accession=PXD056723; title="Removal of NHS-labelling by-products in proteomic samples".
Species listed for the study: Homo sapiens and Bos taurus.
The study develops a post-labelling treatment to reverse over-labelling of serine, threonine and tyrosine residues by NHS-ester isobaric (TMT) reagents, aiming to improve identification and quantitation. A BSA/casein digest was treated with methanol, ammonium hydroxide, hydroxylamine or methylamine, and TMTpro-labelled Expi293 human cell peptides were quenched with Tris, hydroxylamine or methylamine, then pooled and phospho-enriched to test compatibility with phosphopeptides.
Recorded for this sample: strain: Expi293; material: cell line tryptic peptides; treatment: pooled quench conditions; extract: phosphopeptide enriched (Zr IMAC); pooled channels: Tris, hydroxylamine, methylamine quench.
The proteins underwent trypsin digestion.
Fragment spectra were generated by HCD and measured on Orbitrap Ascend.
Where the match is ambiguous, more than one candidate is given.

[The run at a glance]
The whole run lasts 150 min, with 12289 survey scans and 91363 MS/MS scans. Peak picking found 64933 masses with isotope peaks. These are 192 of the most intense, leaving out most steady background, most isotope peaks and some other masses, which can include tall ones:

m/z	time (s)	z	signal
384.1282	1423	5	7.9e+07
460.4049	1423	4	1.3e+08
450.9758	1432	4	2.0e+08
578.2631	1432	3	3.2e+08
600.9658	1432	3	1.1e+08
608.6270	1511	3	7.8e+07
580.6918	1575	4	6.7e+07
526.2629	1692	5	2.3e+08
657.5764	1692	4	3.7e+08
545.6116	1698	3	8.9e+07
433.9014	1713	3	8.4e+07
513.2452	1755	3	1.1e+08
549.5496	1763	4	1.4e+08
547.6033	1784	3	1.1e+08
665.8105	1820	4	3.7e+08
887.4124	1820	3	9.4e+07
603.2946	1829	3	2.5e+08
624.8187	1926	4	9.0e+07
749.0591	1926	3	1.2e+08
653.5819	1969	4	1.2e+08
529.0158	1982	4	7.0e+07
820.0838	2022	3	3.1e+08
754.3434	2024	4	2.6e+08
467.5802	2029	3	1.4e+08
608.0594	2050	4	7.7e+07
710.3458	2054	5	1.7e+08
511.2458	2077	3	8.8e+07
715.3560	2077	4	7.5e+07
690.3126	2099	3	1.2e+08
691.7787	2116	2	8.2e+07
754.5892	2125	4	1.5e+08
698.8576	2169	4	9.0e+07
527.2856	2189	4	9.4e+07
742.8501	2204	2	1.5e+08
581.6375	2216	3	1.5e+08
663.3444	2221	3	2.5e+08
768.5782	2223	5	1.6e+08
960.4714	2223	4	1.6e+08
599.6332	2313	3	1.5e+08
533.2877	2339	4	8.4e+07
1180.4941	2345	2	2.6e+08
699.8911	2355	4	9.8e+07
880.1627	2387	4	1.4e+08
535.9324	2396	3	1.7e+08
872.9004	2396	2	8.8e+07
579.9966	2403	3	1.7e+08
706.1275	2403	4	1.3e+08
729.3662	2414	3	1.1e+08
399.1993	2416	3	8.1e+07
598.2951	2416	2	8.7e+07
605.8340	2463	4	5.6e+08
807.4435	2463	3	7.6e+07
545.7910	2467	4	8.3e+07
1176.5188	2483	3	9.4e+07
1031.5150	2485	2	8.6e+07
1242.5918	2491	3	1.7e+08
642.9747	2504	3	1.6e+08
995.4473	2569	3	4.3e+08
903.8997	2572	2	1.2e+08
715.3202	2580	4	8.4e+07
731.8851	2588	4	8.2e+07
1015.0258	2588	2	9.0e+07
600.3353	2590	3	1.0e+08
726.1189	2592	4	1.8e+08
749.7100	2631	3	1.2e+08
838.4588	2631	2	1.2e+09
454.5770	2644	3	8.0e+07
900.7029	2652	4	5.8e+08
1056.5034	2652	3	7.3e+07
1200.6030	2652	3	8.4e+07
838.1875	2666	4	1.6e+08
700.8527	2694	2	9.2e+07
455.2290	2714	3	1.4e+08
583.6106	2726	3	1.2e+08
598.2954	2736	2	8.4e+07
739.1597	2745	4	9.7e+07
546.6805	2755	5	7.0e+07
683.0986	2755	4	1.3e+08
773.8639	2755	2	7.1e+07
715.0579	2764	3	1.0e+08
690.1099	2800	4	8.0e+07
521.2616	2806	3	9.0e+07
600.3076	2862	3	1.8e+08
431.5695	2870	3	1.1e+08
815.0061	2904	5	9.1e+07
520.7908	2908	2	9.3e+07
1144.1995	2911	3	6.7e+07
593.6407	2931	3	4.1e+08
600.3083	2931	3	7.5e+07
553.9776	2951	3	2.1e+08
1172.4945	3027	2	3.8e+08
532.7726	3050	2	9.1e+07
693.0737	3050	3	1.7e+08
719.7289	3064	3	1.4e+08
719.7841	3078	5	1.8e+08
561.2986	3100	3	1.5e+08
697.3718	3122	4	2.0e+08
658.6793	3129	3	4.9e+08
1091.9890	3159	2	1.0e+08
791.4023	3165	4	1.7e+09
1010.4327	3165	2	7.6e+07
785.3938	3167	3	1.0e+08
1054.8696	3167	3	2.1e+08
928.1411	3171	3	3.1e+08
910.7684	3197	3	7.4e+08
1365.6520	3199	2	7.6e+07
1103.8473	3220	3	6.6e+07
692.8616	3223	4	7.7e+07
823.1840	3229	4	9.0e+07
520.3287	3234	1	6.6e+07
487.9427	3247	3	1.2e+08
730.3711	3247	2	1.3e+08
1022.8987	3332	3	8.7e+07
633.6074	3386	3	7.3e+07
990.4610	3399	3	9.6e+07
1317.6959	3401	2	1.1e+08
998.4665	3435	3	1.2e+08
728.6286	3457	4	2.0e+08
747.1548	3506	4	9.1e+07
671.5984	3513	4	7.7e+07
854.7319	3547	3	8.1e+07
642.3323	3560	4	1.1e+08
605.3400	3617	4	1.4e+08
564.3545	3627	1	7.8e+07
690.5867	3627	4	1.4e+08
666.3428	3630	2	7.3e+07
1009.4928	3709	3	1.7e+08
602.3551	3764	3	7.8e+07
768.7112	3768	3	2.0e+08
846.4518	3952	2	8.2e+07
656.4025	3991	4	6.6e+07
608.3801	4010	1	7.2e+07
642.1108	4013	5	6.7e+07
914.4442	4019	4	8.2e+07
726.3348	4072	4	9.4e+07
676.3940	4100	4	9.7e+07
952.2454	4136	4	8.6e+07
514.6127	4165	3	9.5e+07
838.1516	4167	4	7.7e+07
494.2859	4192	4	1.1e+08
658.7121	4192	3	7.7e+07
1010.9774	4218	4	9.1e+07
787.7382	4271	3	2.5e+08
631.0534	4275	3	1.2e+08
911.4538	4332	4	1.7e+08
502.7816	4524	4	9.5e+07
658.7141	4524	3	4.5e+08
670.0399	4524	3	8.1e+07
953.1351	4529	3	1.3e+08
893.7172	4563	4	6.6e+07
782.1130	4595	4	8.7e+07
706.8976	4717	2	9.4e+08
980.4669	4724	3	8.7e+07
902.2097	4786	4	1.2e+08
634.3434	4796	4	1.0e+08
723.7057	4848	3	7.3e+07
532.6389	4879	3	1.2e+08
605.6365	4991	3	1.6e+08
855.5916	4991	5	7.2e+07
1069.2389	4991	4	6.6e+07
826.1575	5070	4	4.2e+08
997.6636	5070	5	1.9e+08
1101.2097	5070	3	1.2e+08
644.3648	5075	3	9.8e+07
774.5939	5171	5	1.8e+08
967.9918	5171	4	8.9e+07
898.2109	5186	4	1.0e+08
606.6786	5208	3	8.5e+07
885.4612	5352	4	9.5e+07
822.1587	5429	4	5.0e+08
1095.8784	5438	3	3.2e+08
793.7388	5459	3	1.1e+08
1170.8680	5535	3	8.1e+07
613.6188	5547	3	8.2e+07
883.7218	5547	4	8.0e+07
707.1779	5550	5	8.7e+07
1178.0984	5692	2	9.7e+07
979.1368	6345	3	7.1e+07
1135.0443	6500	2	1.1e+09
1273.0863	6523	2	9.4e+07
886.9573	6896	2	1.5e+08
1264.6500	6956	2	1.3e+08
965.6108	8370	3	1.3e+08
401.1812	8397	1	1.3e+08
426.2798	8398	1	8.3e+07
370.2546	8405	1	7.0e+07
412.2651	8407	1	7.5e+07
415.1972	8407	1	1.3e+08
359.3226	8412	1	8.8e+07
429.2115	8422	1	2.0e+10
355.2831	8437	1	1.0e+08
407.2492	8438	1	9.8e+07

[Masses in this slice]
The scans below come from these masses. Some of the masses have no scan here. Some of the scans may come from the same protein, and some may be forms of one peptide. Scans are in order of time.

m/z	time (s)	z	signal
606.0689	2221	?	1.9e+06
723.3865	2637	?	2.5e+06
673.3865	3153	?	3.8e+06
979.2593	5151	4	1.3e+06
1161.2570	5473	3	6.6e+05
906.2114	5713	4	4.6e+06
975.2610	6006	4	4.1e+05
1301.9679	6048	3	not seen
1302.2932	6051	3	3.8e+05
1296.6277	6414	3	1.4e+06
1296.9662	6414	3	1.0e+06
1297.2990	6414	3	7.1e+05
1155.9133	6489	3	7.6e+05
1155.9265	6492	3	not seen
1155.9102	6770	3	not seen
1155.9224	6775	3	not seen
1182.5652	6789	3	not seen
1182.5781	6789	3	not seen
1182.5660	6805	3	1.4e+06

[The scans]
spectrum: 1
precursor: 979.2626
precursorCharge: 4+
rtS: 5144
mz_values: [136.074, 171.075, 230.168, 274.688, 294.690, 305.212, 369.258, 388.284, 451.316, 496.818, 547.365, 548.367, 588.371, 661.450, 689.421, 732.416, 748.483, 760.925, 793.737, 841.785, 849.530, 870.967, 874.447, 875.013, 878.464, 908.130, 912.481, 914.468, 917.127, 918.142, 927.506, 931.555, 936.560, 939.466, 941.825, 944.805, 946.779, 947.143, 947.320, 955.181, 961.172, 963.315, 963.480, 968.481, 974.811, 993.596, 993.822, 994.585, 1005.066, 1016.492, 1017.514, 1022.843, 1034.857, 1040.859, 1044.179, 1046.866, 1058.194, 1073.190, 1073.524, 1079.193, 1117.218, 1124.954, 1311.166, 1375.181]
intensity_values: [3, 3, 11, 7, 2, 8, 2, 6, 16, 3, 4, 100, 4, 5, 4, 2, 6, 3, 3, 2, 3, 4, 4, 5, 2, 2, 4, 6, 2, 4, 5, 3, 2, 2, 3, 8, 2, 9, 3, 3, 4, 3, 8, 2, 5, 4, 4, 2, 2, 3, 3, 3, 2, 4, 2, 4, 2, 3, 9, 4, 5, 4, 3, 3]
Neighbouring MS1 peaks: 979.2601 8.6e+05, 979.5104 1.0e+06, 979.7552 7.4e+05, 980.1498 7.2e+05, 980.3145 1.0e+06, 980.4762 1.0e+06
Plausible peptides:
1. [TMTpro]-K[TMTpro]SFSK[TMTpro]EELM[Oxidation]SS[Phospho]DLEETAGSTSIPK[TMTpro] (prob. 0.50)
2. [TMTpro]-K[TMTpro]SFSK[TMTpro]EELM[Oxidation]S[Phospho]SDLEETAGSTSIPK[TMTpro] (prob. 0.40)
3. [TMTpro]-K[TMTpro]SFSK[TMTpro]EELM[Oxidation]SSDLEET[Phospho]AGSTSIPK[TMTpro] (prob. 0.05)
Protein: Nucleolar protein 56 (NOP56, O00567)
Annotation, assuming the first: 548.367 = y2; 451.316 = y1; 305.212 = intact tag; 274.688 = y2(2+); 748.483 = y4; 661.450 = y3; 875.013 = b7(2+); 849.530 = y5; 931.555 = b8(2+); 1375.181 = b15(2+); 936.560 = y6; 917.127 = b15(3+); 1005.066 = b9(2+); 369.258 = b1(2+)

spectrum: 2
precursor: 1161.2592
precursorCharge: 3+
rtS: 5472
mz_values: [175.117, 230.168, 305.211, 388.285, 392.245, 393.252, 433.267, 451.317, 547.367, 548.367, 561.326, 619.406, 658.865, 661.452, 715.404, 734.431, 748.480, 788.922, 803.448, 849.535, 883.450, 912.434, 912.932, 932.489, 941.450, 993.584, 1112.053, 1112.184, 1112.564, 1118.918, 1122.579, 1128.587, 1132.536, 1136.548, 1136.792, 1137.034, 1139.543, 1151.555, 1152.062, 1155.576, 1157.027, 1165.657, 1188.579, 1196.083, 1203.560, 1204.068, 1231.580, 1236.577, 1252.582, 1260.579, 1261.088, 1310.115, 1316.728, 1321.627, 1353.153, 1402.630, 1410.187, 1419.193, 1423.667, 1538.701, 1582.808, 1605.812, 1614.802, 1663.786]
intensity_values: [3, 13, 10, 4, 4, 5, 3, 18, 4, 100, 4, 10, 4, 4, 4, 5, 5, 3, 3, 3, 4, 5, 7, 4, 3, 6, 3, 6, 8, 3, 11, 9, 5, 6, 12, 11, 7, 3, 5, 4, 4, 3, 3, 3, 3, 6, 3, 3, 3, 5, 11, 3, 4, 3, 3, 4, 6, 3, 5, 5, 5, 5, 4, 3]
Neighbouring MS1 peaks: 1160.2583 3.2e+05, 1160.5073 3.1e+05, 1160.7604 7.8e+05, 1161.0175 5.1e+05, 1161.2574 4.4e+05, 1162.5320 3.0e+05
Plausible peptides:
1. [TMTpro]-SFSK[TMTpro]EELM[Oxidation]SS[Phospho]DLEETAGSTSIPK[TMTpro] (prob. 0.50)
2. [TMTpro]-SFSK[TMTpro]EELM[Oxidation]S[Phospho]SDLEETAGSTSIPK[TMTpro] (prob. 0.35)
Protein: Nucleolar protein 56 (NOP56, O00567)
Annotation, assuming the first: 548.367 = y2; 451.317 = y1; 305.211 = intact tag; 1128.587 = parent-H3PO4(3+); 1204.068 = y19-H2O(2+) M+1; 993.584 = y7; 748.480 = y4; 1402.630 = b20-NH3(2+); 1155.576 = parent-NH3(3+); 392.245 = b1; 658.865 = b6(2+); 715.404 = b7(2+); 661.452 = y3; 1316.728 = b6; 1196.083 = b16-H3PO4(2+); 1165.657 = y9; 788.922 = b8(2+); 1203.560 = y19-H2O(2+); 849.535 = y5; 1236.577 = b16-NH3(2+)

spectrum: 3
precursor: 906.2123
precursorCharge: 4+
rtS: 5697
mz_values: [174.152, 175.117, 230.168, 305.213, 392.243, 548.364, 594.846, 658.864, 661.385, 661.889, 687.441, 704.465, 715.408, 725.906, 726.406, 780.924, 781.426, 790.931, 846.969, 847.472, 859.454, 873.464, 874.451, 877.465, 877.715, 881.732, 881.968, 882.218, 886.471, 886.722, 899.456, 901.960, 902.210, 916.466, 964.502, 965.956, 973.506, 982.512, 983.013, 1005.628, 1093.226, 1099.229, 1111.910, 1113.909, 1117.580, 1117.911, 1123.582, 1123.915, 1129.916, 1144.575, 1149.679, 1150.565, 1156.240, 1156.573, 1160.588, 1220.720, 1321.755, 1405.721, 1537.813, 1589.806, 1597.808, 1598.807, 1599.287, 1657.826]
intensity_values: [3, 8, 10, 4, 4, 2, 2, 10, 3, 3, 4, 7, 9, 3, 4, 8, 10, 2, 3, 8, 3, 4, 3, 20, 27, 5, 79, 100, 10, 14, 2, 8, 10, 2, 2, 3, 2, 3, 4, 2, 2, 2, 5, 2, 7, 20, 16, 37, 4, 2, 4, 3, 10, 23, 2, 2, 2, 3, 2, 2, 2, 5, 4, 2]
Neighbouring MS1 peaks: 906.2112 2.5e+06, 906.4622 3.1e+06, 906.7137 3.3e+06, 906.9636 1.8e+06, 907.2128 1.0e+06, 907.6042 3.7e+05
Plausible peptides:
1. [TMTpro]-SFSK[TMTpro]EELMSS[Phospho]DLEETAGSTSIPK[TMTpro]R (prob. 0.50)
2. [TMTpro]-SFSK[TMTpro]EELMS[Phospho]SDLEETAGSTSIPK[TMTpro]R (prob. 0.45)
Protein: Nucleolar protein 56 (NOP56, O00567)
Annotation, assuming the first: 781.426 = y12-H2O(2+); 658.864 = b6(2+); 902.210 = parent-NH3(4+) M+1; 715.408 = b7(2+); 901.960 = parent-NH3(4+); 175.117 = y1; 780.924 = b8(2+); 704.465 = y3; 305.213 = intact tag; 687.441 = y3-NH3; 726.406 = y11(2+) M+1; 983.013 = y16-H3PO4(2+) M+1; 1149.679 = y8; 392.243 = b1; 846.969 = y13(2+); 661.889 = y10(2+) M+1; 982.512 = y16-H3PO4(2+); 725.906 = y11(2+); 661.385 = y10(2+); 1005.628 = y6; 916.466 = b11-H3PO4(2+); 1220.720 = y9; 1321.755 = y10

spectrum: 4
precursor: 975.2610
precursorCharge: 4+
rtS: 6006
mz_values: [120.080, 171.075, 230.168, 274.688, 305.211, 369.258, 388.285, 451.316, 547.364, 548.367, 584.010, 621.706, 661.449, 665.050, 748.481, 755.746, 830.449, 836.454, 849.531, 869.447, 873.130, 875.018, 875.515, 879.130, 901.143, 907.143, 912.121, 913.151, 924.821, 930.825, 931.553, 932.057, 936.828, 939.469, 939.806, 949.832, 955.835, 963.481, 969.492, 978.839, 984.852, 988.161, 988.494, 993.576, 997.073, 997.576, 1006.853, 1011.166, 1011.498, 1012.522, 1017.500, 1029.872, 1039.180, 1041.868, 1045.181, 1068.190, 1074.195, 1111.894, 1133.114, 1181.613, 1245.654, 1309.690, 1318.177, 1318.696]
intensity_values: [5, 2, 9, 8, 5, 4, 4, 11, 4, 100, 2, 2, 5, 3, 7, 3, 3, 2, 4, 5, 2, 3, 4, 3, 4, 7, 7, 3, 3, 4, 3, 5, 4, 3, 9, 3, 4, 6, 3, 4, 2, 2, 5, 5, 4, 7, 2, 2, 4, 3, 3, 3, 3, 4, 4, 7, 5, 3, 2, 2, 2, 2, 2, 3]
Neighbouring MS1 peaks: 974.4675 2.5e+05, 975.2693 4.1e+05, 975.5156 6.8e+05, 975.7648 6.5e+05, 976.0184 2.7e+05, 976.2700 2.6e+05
Plausible peptides:
1. [TMTpro]-K[TMTpro]SFSK[TMTpro]EELMSS[Phospho]DLEETAGSTSIPK[TMTpro] (prob. 0.40)
2. [TMTpro]-K[TMTpro]SFSK[TMTpro]EELMS[Phospho]SDLEETAGSTSIPK[TMTpro] (prob. 0.40)
3. [TMTpro]-K[TMTpro]SFSK[TMTpro]EELMSSDLEET[Phospho]AGSTSIPK[TMTpro] (prob. 0.10)
Protein: Nucleolar protein 56 (NOP56, O00567)
Annotation, assuming the first: 548.367 = y2; 451.316 = y1; 274.688 = y2(2+); 748.481 = y4; 997.576 = b9(2+) M+1; 120.080 = imm F; 988.494 = b18(3+) M+1; 305.211 = intact tag; 993.576 = y7; 661.449 = y3; 932.057 = b8(2+) M+1; 875.515 = b7(2+) M+1; 369.258 = b1(2+); 997.073 = b9(2+); 849.531 = y5; 875.018 = b7(2+); 665.050 = b9(3+); 931.553 = b8(2+); 988.161 = b18(3+)

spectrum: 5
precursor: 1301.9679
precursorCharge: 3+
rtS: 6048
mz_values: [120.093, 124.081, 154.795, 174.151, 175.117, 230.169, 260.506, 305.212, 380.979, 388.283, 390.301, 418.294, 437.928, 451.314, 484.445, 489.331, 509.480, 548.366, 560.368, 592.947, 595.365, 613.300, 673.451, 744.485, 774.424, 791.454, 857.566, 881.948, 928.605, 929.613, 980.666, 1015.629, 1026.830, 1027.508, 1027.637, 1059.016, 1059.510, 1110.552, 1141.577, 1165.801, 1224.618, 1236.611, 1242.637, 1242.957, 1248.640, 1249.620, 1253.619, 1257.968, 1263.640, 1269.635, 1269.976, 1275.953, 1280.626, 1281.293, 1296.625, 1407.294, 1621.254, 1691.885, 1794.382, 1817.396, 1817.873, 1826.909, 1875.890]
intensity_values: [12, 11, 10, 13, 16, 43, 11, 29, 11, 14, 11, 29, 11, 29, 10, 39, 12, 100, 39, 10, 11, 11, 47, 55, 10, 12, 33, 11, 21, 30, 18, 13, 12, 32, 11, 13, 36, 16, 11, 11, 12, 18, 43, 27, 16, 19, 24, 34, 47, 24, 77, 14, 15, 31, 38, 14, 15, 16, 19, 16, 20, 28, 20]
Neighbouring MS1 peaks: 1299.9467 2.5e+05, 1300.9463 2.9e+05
Plausible peptides:
1. [TMTpro]-LAALALASS[Phospho]ENSSSTPEEC[Carbamidomethyl]EEM[Oxidation]SEK[TMTpro]PK[TMTpro] (prob. 0.20)
2. [TMTpro]-LAALALASSENSSST[Phospho]PEEC[Carbamidomethyl]EEM[Oxidation]SEK[TMTpro]PK[TMTpro] (prob. 0.15)
3. [TMTpro]-LAALALASSENS[Phospho]SSTPEEC[Carbamidomethyl]EEM[Oxidation]SEK[TMTpro]PK[TMTpro] (prob. 0.15)
4. [TMTpro]-LAALALASSENSS[Phospho]STPEEC[Carbamidomethyl]EEM[Oxidation]SEK[TMTpro]PK[TMTpro] (prob. 0.15)
Protein: Nucleolar protein 56 (NOP56, O00567), if the peptide is right
Annotation, assuming the first: 548.366 = y2; 744.485 = b5; 673.451 = b4; 560.368 = b3; 489.331 = b2; 857.566 = b6; 418.294 = b1; 451.314 = y1; 305.212 = intact tag; 928.605 = b7; 980.666 = y3; 1280.626 = parent-CH4SO(3+); 1059.016 = y12(2+); 1015.629 = b8; 390.301 = a1

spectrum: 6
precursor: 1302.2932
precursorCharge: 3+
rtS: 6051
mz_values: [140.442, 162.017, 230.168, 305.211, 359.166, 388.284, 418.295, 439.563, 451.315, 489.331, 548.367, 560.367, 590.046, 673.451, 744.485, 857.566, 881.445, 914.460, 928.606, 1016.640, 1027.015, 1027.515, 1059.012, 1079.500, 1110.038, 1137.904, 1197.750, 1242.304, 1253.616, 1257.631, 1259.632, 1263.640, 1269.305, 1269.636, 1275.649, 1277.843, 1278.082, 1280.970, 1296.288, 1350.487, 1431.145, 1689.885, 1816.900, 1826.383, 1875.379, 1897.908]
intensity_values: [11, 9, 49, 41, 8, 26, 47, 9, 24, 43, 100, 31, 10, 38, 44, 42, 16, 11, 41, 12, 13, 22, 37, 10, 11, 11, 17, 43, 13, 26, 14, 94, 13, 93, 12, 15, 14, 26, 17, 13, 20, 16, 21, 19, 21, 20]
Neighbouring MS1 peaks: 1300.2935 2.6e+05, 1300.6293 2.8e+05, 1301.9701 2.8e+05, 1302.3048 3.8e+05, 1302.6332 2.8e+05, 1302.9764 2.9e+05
Plausible peptides:
1. [TMTpro]-LAALALASSENSSST[Phospho]PEEC[Carbamidomethyl]EEM[Oxidation]SEK[TMTpro]PK[TMTpro] with an M+1 precursor (prob. 0.20)
2. [TMTpro]-LAALALASS[Phospho]ENSSSTPEEC[Carbamidomethyl]EEM[Oxidation]SEK[TMTpro]PK[TMTpro] with an M+1 precursor (prob. 0.20)
3. [TMTpro]-LAALALAS[Phospho]SENSSSTPEEC[Carbamidomethyl]EEM[Oxidation]SEK[TMTpro]PK[TMTpro] with an M+1 precursor (prob. 0.10)
4. [TMTpro]-LAALALASSENSSS[Phospho]TPEEC[Carbamidomethyl]EEM[Oxidation]SEK[TMTpro]PK[TMTpro] with an M+1 precursor (prob. 0.10)
Protein: Nucleolar protein 56 (NOP56, O00567), if the peptide is right
Annotation, assuming the first: 548.367 = y2; 1269.636 = parent-H3PO4(3+) M+1; 418.295 = b1; 744.485 = b5; 489.331 = b2; 857.566 = b6; 928.606 = b7; 305.211 = intact tag; 673.451 = b4; 1059.012 = y12(2+); 560.367 = b3; 451.315 = y1; 1027.515 = y12-CH4SO(2+) M+1; 1296.288 = parent-NH3(3+); 1689.885 = b15-H3PO4; 881.445 = y9(2+); 1027.015 = y12-CH4SO(2+); 1269.305 = parent-H3PO4(3+)

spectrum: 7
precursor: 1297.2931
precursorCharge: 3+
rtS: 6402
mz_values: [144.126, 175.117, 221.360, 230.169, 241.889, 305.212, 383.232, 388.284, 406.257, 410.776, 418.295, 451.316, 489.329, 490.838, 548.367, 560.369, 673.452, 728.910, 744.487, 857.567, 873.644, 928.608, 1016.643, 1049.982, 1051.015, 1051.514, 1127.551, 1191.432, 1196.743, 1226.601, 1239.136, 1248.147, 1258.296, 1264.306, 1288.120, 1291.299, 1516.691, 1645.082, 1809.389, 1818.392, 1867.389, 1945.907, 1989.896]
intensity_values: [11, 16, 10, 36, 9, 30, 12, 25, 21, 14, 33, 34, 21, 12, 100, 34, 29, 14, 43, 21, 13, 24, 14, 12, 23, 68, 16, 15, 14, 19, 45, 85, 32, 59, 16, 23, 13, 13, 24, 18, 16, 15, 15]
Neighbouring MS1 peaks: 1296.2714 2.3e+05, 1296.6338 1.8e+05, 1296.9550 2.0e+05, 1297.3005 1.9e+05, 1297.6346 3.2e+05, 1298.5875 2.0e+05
Plausible peptides:
1. [TMTpro]-LAALALAS[Phospho]SENSSSTPEEC[Carbamidomethyl]EEMSEK[TMTpro]PK[TMTpro] with an M+2 precursor (prob. 0.20)
2. [TMTpro]-LAALALASS[Phospho]ENSSSTPEEC[Carbamidomethyl]EEMSEK[TMTpro]PK[TMTpro] with an M+2 precursor (prob. 0.20)
3. [TMTpro]-LAALALAS[Phospho]SEN[Deamidated]SSSTPEEC[Carbamidomethyl]EEMSEK[TMTpro]PK[TMTpro] with an M+1 precursor (prob. 0.20)
4. [TMTpro]-LAALALASSENSSST[Phospho]PEEC[Carbamidomethyl]EEMSEK[TMTpro]PK[TMTpro] with an M+2 precursor (prob. 0.15)
Protein: Nucleolar protein 56 (NOP56, O00567), if the peptide is right
Annotation, assuming the first: 548.367 = y2; 1051.514 = y12(2+) M+1; 744.487 = b5; 560.369 = b3; 451.316 = y1; 418.295 = b1; 305.212 = intact tag; 673.452 = b4; 928.608 = b7; 1051.015 = y12(2+); 489.329 = b2; 857.567 = b6; 1196.743 = y5; 728.910 = y7(2+); 490.838 = y3(2+)

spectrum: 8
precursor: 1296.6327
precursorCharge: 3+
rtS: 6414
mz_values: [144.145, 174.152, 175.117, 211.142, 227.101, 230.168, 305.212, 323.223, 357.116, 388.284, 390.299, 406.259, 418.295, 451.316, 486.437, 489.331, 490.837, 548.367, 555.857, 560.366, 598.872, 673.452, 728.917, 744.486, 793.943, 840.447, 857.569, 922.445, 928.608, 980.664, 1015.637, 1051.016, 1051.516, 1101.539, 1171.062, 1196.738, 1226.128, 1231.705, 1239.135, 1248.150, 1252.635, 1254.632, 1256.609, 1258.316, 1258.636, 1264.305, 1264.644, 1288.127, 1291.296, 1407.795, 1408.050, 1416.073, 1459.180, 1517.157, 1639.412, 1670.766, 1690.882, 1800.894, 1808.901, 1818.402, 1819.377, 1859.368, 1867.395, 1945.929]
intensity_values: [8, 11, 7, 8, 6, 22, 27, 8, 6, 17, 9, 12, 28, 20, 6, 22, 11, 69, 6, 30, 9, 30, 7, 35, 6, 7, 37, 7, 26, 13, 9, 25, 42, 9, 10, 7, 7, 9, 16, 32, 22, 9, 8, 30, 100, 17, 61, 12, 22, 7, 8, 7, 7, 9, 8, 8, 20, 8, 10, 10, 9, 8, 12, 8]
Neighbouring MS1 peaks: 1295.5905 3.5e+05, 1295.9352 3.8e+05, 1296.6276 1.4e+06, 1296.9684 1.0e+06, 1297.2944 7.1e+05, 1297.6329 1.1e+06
Plausible peptides:
1. [TMTpro]-LAALALASSENS[Phospho]SSTPEEC[Carbamidomethyl]EEMSEK[TMTpro]PK[TMTpro] (prob. 0.30)
2. [TMTpro]-LAALALASSENSSS[Phospho]TPEEC[Carbamidomethyl]EEMSEK[TMTpro]PK[TMTpro] (prob. 0.30)
3. [TMTpro]-LAALALASSENSS[Phospho]STPEEC[Carbamidomethyl]EEMSEK[TMTpro]PK[TMTpro] (prob. 0.25)
4. [TMTpro]-LAALALASS[Phospho]ENSSSTPEEC[Carbamidomethyl]EEMSEK[TMTpro]PK[TMTpro] (prob. 0.05)
Protein: Nucleolar protein 56 (NOP56, O00567)
Annotation, assuming the first: 548.367 = y2; 1051.516 = y12(2+) M+1; 857.569 = b6; 744.486 = b5; 560.366 = b3; 673.452 = b4; 418.295 = b1; 305.212 = intact tag; 928.608 = b7; 1051.016 = y12(2+); 489.331 = b2; 451.316 = y1; 980.664 = y3; 490.837 = y3(2+); 390.299 = a1; 1231.705 = b10; 598.872 = y5(2+); 1015.637 = b8; 1101.539 = y13(2+); 1670.766 = b25(2+); 1196.738 = y5; 728.917 = y7(2+)

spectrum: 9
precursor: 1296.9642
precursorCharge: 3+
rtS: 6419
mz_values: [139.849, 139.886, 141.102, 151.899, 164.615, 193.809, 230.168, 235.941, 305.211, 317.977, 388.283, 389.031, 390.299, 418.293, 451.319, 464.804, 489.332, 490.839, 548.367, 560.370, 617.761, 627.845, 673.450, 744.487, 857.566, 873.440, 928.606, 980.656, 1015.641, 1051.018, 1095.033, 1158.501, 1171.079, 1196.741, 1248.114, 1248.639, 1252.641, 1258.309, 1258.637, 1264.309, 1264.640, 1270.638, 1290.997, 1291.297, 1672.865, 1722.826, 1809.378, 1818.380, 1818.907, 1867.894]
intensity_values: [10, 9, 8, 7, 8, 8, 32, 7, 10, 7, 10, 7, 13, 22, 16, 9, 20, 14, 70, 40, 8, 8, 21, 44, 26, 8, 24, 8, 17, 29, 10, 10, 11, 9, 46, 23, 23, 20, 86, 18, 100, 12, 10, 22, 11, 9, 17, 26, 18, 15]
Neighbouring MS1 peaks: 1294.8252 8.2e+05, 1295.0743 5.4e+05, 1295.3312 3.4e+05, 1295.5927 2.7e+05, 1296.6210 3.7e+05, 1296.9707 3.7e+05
Plausible peptides:
1. [TMTpro]-LAALALASSENSSST[Phospho]PEEC[Carbamidomethyl]EEMSEK[TMTpro]PK[TMTpro] with an M+1 precursor (prob. 0.25)
2. [TMTpro]-LAALALASS[Phospho]ENSSSTPEEC[Carbamidomethyl]EEMSEK[TMTpro]PK[TMTpro] with an M+1 precursor (prob. 0.20)
3. [TMTpro]-LAALALASSENS[Phospho]SSTPEEC[Carbamidomethyl]EEMSEK[TMTpro]PK[TMTpro] with an M+1 precursor (prob. 0.15)
4. [TMTpro]-LAALALASSENSS[Phospho]STPEEC[Carbamidomethyl]EEMSEK[TMTpro]PK[TMTpro] with an M+1 precursor (prob. 0.15)
Protein: Nucleolar protein 56 (NOP56, O00567), if the peptide is right
Annotation, assuming the first: 548.367 = y2; 744.487 = b5; 560.370 = b3; 1051.018 = y12(2+); 857.566 = b6; 928.606 = b7; 418.293 = b1; 673.450 = b4; 489.332 = b2; 1015.641 = b8; 451.319 = y1; 1867.894 = b16-NH3; 490.839 = y3(2+); 390.299 = a1; 305.211 = intact tag; 1196.741 = y5; 873.440 = y9(2+); 980.656 = y3

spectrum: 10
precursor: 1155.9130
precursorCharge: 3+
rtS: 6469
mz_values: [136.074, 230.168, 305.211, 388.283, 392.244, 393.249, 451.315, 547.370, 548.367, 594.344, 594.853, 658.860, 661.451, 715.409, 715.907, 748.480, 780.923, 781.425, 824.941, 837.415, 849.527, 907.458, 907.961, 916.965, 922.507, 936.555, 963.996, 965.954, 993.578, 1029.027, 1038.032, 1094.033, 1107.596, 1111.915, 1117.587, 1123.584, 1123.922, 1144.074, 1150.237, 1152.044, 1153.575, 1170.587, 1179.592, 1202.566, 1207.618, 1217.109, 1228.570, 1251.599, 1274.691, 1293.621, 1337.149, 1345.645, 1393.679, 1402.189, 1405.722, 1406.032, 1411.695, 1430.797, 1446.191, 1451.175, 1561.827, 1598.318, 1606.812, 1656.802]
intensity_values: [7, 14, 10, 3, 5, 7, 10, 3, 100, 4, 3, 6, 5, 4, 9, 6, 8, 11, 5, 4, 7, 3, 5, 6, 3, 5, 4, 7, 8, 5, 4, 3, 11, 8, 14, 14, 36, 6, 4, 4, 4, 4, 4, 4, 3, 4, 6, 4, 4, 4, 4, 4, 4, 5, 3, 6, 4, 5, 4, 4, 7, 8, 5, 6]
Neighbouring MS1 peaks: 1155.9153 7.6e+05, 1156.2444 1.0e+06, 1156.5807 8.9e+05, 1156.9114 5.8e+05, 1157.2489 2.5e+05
Plausible peptides:
1. [TMTpro]-SFSK[TMTpro]EELMSSDLEET[Phospho]AGSTSIPK[TMTpro] (prob. 0.35)
2. [TMTpro]-SFSK[TMTpro]EELMSS[Phospho]DLEETAGSTSIPK[TMTpro] (prob. 0.35)
3. [TMTpro]-SFSK[TMTpro]EELMS[Phospho]SDLEETAGSTSIPK[TMTpro] (prob. 0.25)
Protein: Nucleolar protein 56 (NOP56, O00567)
Annotation, assuming the first: 548.367 = y2; 781.425 = b8(2+) M+1; 451.315 = y1; 305.211 = intact tag; 993.578 = y7; 780.923 = b8(2+); 849.527 = y5; 1228.570 = b16-NH3(2+); 658.860 = b6(2+); 748.480 = y4; 661.451 = y3; 392.244 = b1; 936.555 = y6; 1411.695 = y20-H2O(2+); 715.409 = b7(2+); 1451.175 = b21-NH3(2+); 1150.237 = parent-NH3(3+); 594.344 = b5(2+); 1405.722 = y11-H3PO4

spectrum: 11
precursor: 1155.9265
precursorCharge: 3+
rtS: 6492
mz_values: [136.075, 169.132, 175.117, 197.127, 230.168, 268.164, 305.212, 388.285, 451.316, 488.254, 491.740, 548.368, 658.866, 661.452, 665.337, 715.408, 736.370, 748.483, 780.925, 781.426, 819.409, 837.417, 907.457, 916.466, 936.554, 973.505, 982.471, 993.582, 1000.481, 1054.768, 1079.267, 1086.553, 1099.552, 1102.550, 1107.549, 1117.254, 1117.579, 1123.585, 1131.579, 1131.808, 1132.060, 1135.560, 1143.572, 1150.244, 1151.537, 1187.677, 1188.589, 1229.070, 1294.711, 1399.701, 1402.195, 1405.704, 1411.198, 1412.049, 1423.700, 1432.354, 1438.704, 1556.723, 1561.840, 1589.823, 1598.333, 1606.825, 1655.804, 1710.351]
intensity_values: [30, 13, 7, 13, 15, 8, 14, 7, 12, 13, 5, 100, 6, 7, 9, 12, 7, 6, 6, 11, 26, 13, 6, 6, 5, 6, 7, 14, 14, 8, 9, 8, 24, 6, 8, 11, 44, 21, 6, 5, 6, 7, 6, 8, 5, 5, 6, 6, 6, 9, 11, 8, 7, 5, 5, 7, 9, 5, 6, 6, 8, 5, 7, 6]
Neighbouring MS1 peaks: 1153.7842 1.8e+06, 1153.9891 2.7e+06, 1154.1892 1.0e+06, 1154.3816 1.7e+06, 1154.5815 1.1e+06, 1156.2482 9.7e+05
Plausible peptides:
1. [TMTpro]-SFSK[TMTpro]EELMSS[Phospho]DLEETAGSTSIPK[TMTpro] (prob. 0.45)
2. [TMTpro]-SFSK[TMTpro]EELMS[Phospho]SDLEETAGSTSIPK[TMTpro] (prob. 0.40)
Protein: Nucleolar protein 56 (NOP56, O00567)
Annotation, assuming the first: 548.368 = y2; 305.212 = intact tag; 993.582 = y7; 715.408 = b7(2+); 451.316 = y1; 781.426 = b8(2+) M+1; 1150.244 = parent-NH3(3+); 661.452 = y3; 780.925 = b8(2+); 658.866 = b6(2+); 916.466 = b11-H3PO4(2+); 748.483 = y4; 1294.711 = y10; 936.554 = y6; 1187.677 = b5

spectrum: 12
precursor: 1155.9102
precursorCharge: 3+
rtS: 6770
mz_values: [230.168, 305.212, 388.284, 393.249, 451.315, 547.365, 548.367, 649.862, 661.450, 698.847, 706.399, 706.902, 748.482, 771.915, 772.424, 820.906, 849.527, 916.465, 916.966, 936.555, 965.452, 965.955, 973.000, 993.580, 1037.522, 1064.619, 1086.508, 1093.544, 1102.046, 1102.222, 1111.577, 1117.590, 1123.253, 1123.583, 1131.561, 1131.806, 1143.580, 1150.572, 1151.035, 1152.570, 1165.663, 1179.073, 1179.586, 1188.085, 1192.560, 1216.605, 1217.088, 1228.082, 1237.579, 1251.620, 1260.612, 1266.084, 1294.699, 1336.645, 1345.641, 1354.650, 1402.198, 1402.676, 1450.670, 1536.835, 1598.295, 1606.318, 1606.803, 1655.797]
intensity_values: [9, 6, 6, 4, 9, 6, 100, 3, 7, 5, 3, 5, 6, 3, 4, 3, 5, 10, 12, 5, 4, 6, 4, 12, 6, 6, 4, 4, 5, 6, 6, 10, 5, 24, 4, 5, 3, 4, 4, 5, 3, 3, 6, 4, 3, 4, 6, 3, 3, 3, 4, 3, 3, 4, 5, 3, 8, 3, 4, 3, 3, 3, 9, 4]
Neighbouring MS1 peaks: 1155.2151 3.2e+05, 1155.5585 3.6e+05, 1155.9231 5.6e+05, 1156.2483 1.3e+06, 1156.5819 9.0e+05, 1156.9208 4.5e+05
Plausible peptides:
1. [TMTpro]-S[Phospho]FSK[TMTpro]EELMSSDLEETAGSTSIPK[TMTpro] (prob. 0.75)
2. [TMTpro]-SFS[Phospho]K[TMTpro]EELMSSDLEETAGSTSIPK[TMTpro] (prob. 0.25)
Protein: Nucleolar protein 56 (NOP56, O00567)
Annotation, assuming the first: 548.367 = y2; 916.966 = b11-H3PO4(2+) M+1; 993.580 = y7; 916.465 = b11-H3PO4(2+); 451.315 = y1; 661.450 = y3; 1037.522 = b13-H3PO4(2+); 305.212 = intact tag; 965.955 = b11(2+) M+1; 1064.619 = y8; 748.482 = y4; 698.847 = b6(2+); 849.527 = y5; 1152.570 = b15-H3PO4(2+); 1102.046 = b14-H3PO4(2+); 1123.253 = parent-H3PO4(3+); 936.555 = y6; 706.902 = b7-H3PO4(2+) M+1; 1086.508 = b13(2+); 965.452 = b11(2+); 1188.085 = b16-H3PO4(2+); 1151.035 = b14(2+); 1216.605 = b17-H3PO4(2+); 1450.670 = b21-H2O(2+); 973.000 = b12-H3PO4(2+); 1294.699 = y10; 820.906 = b8(2+); 1228.082 = b16-H2O(2+); 1165.663 = y9; 706.399 = b7-H3PO4(2+); 1536.835 = y12; 649.862 = b6-H3PO4(2+); 1192.560 = b15-H2O(2+); 771.915 = b8-H3PO4(2+)

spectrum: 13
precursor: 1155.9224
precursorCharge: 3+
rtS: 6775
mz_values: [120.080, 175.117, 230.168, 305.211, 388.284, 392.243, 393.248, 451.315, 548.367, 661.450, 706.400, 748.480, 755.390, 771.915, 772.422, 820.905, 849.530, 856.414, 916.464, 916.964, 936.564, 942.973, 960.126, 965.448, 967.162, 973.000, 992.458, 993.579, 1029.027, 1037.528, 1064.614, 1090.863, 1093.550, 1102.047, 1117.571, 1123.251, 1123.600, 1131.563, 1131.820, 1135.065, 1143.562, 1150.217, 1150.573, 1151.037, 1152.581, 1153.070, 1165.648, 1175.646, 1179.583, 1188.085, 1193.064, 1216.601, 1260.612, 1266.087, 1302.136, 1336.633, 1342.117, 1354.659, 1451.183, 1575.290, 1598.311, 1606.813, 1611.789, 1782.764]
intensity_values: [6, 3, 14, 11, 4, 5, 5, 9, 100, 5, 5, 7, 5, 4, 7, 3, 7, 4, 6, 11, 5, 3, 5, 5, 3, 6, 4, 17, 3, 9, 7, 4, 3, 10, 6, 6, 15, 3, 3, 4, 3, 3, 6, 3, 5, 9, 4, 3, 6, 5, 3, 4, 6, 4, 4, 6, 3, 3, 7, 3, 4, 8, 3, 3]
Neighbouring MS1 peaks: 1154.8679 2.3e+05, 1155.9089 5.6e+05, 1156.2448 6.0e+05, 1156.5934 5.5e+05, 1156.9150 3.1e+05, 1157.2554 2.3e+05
Plausible peptides:
1. [TMTpro]-SFS[Phospho]K[TMTpro]EELMSSDLEETAGSTSIPK[TMTpro] (prob. 0.95)
2. [TMTpro]-S[Phospho]FSK[TMTpro]EELMSSDLEETAGSTSIPK[TMTpro] (prob. 0.05)
Protein: Nucleolar protein 56 (NOP56, O00567)
Annotation, assuming the first: 548.367 = y2; 993.579 = y7; 305.211 = intact tag; 916.964 = b11-H3PO4(2+) M+1; 1102.047 = b14-H3PO4(2+); 1037.528 = b13-H3PO4(2+); 451.315 = y1; 1451.183 = b21-NH3(2+); 1064.614 = y8; 849.530 = y5; 748.480 = y4; 772.422 = b8-H3PO4(2+) M+1; 916.464 = b11-H3PO4(2+); 120.080 = imm F; 973.000 = b12-H3PO4(2+); 1123.251 = parent-H3PO4(3+); 1152.581 = b15-H3PO4(2+); 936.564 = y6; 965.448 = b11(2+); 1188.085 = b16-H3PO4(2+); 706.400 = b7-H3PO4(2+); 661.450 = y3; 392.243 = b1; 755.390 = b7(2+); 771.915 = b8-H3PO4(2+); 1216.601 = b17-H3PO4(2+); 1165.648 = y9; 820.905 = b8(2+); 1151.037 = b14(2+)

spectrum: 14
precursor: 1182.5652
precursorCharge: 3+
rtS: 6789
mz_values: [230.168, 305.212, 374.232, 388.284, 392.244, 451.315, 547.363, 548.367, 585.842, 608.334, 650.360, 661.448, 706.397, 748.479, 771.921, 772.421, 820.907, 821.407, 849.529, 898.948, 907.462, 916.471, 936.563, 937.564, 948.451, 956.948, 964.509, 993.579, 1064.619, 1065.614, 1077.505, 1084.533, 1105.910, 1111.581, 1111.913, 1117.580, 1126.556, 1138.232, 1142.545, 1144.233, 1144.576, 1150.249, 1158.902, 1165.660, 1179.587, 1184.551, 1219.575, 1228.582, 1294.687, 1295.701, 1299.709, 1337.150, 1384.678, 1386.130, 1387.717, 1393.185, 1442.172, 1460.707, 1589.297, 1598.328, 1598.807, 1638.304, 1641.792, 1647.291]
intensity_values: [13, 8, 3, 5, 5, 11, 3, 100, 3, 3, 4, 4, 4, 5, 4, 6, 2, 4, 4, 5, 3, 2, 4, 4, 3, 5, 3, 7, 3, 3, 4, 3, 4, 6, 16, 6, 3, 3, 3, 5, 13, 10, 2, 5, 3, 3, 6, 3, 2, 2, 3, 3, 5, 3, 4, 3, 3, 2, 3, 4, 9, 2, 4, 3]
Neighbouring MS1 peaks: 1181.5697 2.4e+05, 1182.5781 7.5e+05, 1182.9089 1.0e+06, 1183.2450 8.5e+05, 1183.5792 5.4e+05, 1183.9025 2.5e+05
Plausible peptides:
1. [TMTpro]-SFS[Phospho]K[TMTpro]EELMSS[Phospho]DLEETAGSTSIPK[TMTpro] (prob. 0.50)
2. [TMTpro]-SFS[Phospho]K[TMTpro]EELMS[Phospho]SDLEETAGSTSIPK[TMTpro] (prob. 0.35)
3. [TMTpro]-S[Phospho]FSK[TMTpro]EELMSS[Phospho]DLEETAGSTSIPK[TMTpro] (prob. 0.10)
4. [TMTpro]-S[Phospho]FSK[TMTpro]EELMS[Phospho]SDLEETAGSTSIPK[TMTpro] (prob. 0.05)
Protein: Nucleolar protein 56 (NOP56, O00567)
Annotation, assuming the first: 548.367 = y2; 451.315 = y1; 305.212 = intact tag; 993.579 = y7; 772.421 = b8-H3PO4(2+) M+1; 748.479 = y4; 1165.660 = y9; 392.244 = b1; 849.529 = y5; 661.448 = y3; 821.407 = b8(2+) M+1; 706.397 = b7-H3PO4(2+); 937.564 = y6 M+1; 936.563 = y6; 771.921 = b8-H3PO4(2+); 1077.505 = b13-H3PO4(2+); 1065.614 = y8 M+1; 1064.619 = y8; 608.334 = b3-H3PO4; 1295.701 = y10 M+1; 1294.687 = y10; 820.907 = b8(2+)

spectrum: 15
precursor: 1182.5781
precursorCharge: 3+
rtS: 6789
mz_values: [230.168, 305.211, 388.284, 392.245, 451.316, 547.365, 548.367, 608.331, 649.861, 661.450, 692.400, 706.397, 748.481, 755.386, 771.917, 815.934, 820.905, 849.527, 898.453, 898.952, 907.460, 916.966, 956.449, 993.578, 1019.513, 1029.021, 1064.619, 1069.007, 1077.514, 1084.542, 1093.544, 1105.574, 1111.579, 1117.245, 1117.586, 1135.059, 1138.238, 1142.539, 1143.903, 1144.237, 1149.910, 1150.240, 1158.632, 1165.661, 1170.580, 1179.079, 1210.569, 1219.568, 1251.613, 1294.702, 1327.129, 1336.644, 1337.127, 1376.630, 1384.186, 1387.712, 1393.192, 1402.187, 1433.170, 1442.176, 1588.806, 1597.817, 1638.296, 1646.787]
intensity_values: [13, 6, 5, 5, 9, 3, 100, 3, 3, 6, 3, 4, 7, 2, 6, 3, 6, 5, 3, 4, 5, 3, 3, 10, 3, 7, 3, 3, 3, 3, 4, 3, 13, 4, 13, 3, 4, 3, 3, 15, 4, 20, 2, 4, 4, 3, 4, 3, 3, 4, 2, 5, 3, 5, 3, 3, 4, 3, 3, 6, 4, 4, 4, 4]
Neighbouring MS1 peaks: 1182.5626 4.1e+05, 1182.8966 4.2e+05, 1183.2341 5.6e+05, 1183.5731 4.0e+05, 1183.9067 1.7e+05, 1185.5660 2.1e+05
Against scan 13, the neutral mass is about 79.97 Da heavier. The peaks in common include scan 13's y1, y2, y3, y4, y5, y7, y8 and y9.
Plausible peptides:
1. [TMTpro]-SFS[Phospho]K[TMTpro]EELMSS[Phospho]DLEETAGSTSIPK[TMTpro] (prob. 0.55)
2. [TMTpro]-SFS[Phospho]K[TMTpro]EELMS[Phospho]SDLEETAGSTSIPK[TMTpro] (prob. 0.35)
Protein: Nucleolar protein 56 (NOP56, O00567)
Annotation, assuming the first: 548.367 = y2; 993.578 = y7; 451.316 = y1; 748.481 = y4; 771.917 = b8-H3PO4(2+); 305.211 = intact tag; 820.905 = b8(2+); 661.450 = y3; 392.245 = b1; 849.527 = y5; 1294.702 = y10; 1149.910 = parent-H3PO4(3+); 706.397 = b7-H3PO4(2+); 1165.661 = y9; 1064.619 = y8; 608.331 = b3-H3PO4; 1077.514 = b13-H3PO4(2+); 956.449 = b11-H3PO4(2+); 649.861 = b6-H3PO4(2+); 755.386 = b7(2+)

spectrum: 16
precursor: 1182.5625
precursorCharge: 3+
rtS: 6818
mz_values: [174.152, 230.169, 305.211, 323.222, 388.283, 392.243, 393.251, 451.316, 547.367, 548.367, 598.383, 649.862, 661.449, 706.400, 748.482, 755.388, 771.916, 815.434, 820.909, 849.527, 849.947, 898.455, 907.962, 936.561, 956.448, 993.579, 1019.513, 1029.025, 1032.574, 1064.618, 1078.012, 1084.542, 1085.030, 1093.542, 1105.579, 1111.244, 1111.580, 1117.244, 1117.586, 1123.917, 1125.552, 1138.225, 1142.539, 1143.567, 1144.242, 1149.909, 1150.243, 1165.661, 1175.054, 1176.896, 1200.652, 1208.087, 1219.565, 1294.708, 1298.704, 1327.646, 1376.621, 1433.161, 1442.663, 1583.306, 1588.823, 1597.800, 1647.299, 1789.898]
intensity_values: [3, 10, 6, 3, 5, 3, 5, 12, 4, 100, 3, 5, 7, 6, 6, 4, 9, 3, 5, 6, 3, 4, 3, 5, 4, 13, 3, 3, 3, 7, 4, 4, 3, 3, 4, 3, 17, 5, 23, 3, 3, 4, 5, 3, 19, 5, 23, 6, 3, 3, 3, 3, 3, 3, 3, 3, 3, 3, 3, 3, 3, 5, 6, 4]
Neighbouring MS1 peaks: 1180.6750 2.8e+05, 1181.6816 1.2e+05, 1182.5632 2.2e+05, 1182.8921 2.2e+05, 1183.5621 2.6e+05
Compared with scan 13, the neutral mass is about 79.92 Da heavier. The peaks in common include scan 13's y2, y3, y4, y5, y6, y7, y8 and y9.
Plausible peptides:
1. [TMTpro]-SFS[Phospho]K[TMTpro]EELMSS[Phospho]DLEETAGSTSIPK[TMTpro] (prob. 0.80)
2. [TMTpro]-SFS[Phospho]K[TMTpro]EELMS[Phospho]SDLEETAGSTSIPK[TMTpro] (prob. 0.10)
3. [TMTpro]-S[Phospho]FSK[TMTpro]EELMSS[Phospho]DLEETAGSTSIPK[TMTpro] (prob. 0.10)
Protein: Nucleolar protein 56 (NOP56, O00567)
Annotation, assuming the first: 548.367 = y2; 993.579 = y7; 451.316 = y1; 771.916 = b8-H3PO4(2+); 661.449 = y3; 1064.618 = y8; 305.211 = intact tag; 849.527 = y5; 748.482 = y4; 706.400 = b7-H3PO4(2+); 1165.661 = y9; 820.909 = b8(2+); 1149.909 = parent-H3PO4(3+); 649.862 = b6-H3PO4(2+); 936.561 = y6; 755.388 = b7(2+); 956.448 = b11-H3PO4(2+); 1298.704 = b6-H3PO4; 815.434 = b9-H3PO4(2+); 1294.708 = y10; 392.243 = b1; 1176.896 = parent-NH3(3+)

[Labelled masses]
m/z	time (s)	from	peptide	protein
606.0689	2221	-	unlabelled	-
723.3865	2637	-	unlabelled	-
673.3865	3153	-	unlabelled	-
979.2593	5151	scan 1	[TMTpro]-K[TMTpro]SFSK[TMTpro]EELM[Oxidation]SS[Phospho]DLEETAGSTSIPK[TMTpro] (site uncertain)	NOP56
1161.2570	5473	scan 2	[TMTpro]-SFSK[TMTpro]EELM[Oxidation]SS[Phospho]DLEETAGSTSIPK[TMTpro] (site uncertain)	NOP56
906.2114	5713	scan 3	[TMTpro]-SFSK[TMTpro]EELMSS[Phospho]DLEETAGSTSIPK[TMTpro]R (site uncertain)	NOP56
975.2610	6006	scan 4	[TMTpro]-K[TMTpro]SFSK[TMTpro]EELMSS[Phospho]DLEETAGSTSIPK[TMTpro] (site uncertain)	NOP56
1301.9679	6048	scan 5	[TMTpro]-LAALALASS[Phospho]ENSSSTPEEC[Carbamidomethyl]EEM[Oxidation]SEK[TMTpro]PK[TMTpro] (only a guess)	NOP56, if the peptide is right
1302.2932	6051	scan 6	[TMTpro]-LAALALASSENSSST[Phospho]PEEC[Carbamidomethyl]EEM[Oxidation]SEK[TMTpro]PK[TMTpro] with an M+1 precursor (only a guess)	NOP56, if the peptide is right
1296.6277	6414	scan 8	[TMTpro]-LAALALASSENS[Phospho]SSTPEEC[Carbamidomethyl]EEMSEK[TMTpro]PK[TMTpro] (site uncertain)	NOP56
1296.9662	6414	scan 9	[TMTpro]-LAALALASSENSSST[Phospho]PEEC[Carbamidomethyl]EEMSEK[TMTpro]PK[TMTpro] with an M+1 precursor (only a guess)	NOP56, if the peptide is right
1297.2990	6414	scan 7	[TMTpro]-LAALALAS[Phospho]SENSSSTPEEC[Carbamidomethyl]EEMSEK[TMTpro]PK[TMTpro] with an M+2 precursor (only a guess)	NOP56, if the peptide is right
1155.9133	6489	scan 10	[TMTpro]-SFSK[TMTpro]EELMSSDLEET[Phospho]AGSTSIPK[TMTpro] (site uncertain)	NOP56
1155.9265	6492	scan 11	[TMTpro]-SFSK[TMTpro]EELMSS[Phospho]DLEETAGSTSIPK[TMTpro] (site uncertain)	NOP56
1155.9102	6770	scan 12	[TMTpro]-S[Phospho]FSK[TMTpro]EELMSSDLEETAGSTSIPK[TMTpro] (site uncertain)	NOP56
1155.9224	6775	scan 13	[TMTpro]-SFS[Phospho]K[TMTpro]EELMSSDLEETAGSTSIPK[TMTpro] (site uncertain)	NOP56
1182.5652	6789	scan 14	[TMTpro]-SFS[Phospho]K[TMTpro]EELMSS[Phospho]DLEETAGSTSIPK[TMTpro] (site uncertain)	NOP56
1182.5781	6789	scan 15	[TMTpro]-SFS[Phospho]K[TMTpro]EELMSS[Phospho]DLEETAGSTSIPK[TMTpro] (site uncertain)	NOP56
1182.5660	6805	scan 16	[TMTpro]-SFS[Phospho]K[TMTpro]EELMSS[Phospho]DLEETAGSTSIPK[TMTpro] (site uncertain)	NOP56

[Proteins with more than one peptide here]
- Scans 1, 2, 3, 4, 8, 10, 11, 12, 13, 14, 15 and 16: 4 peptides of Nucleolar protein 56 (NOP56, O00567). These scans cover residues 454-480 and 510-534 of its 594 residues. Scans 5, 6, 7 and 9 may belong here too.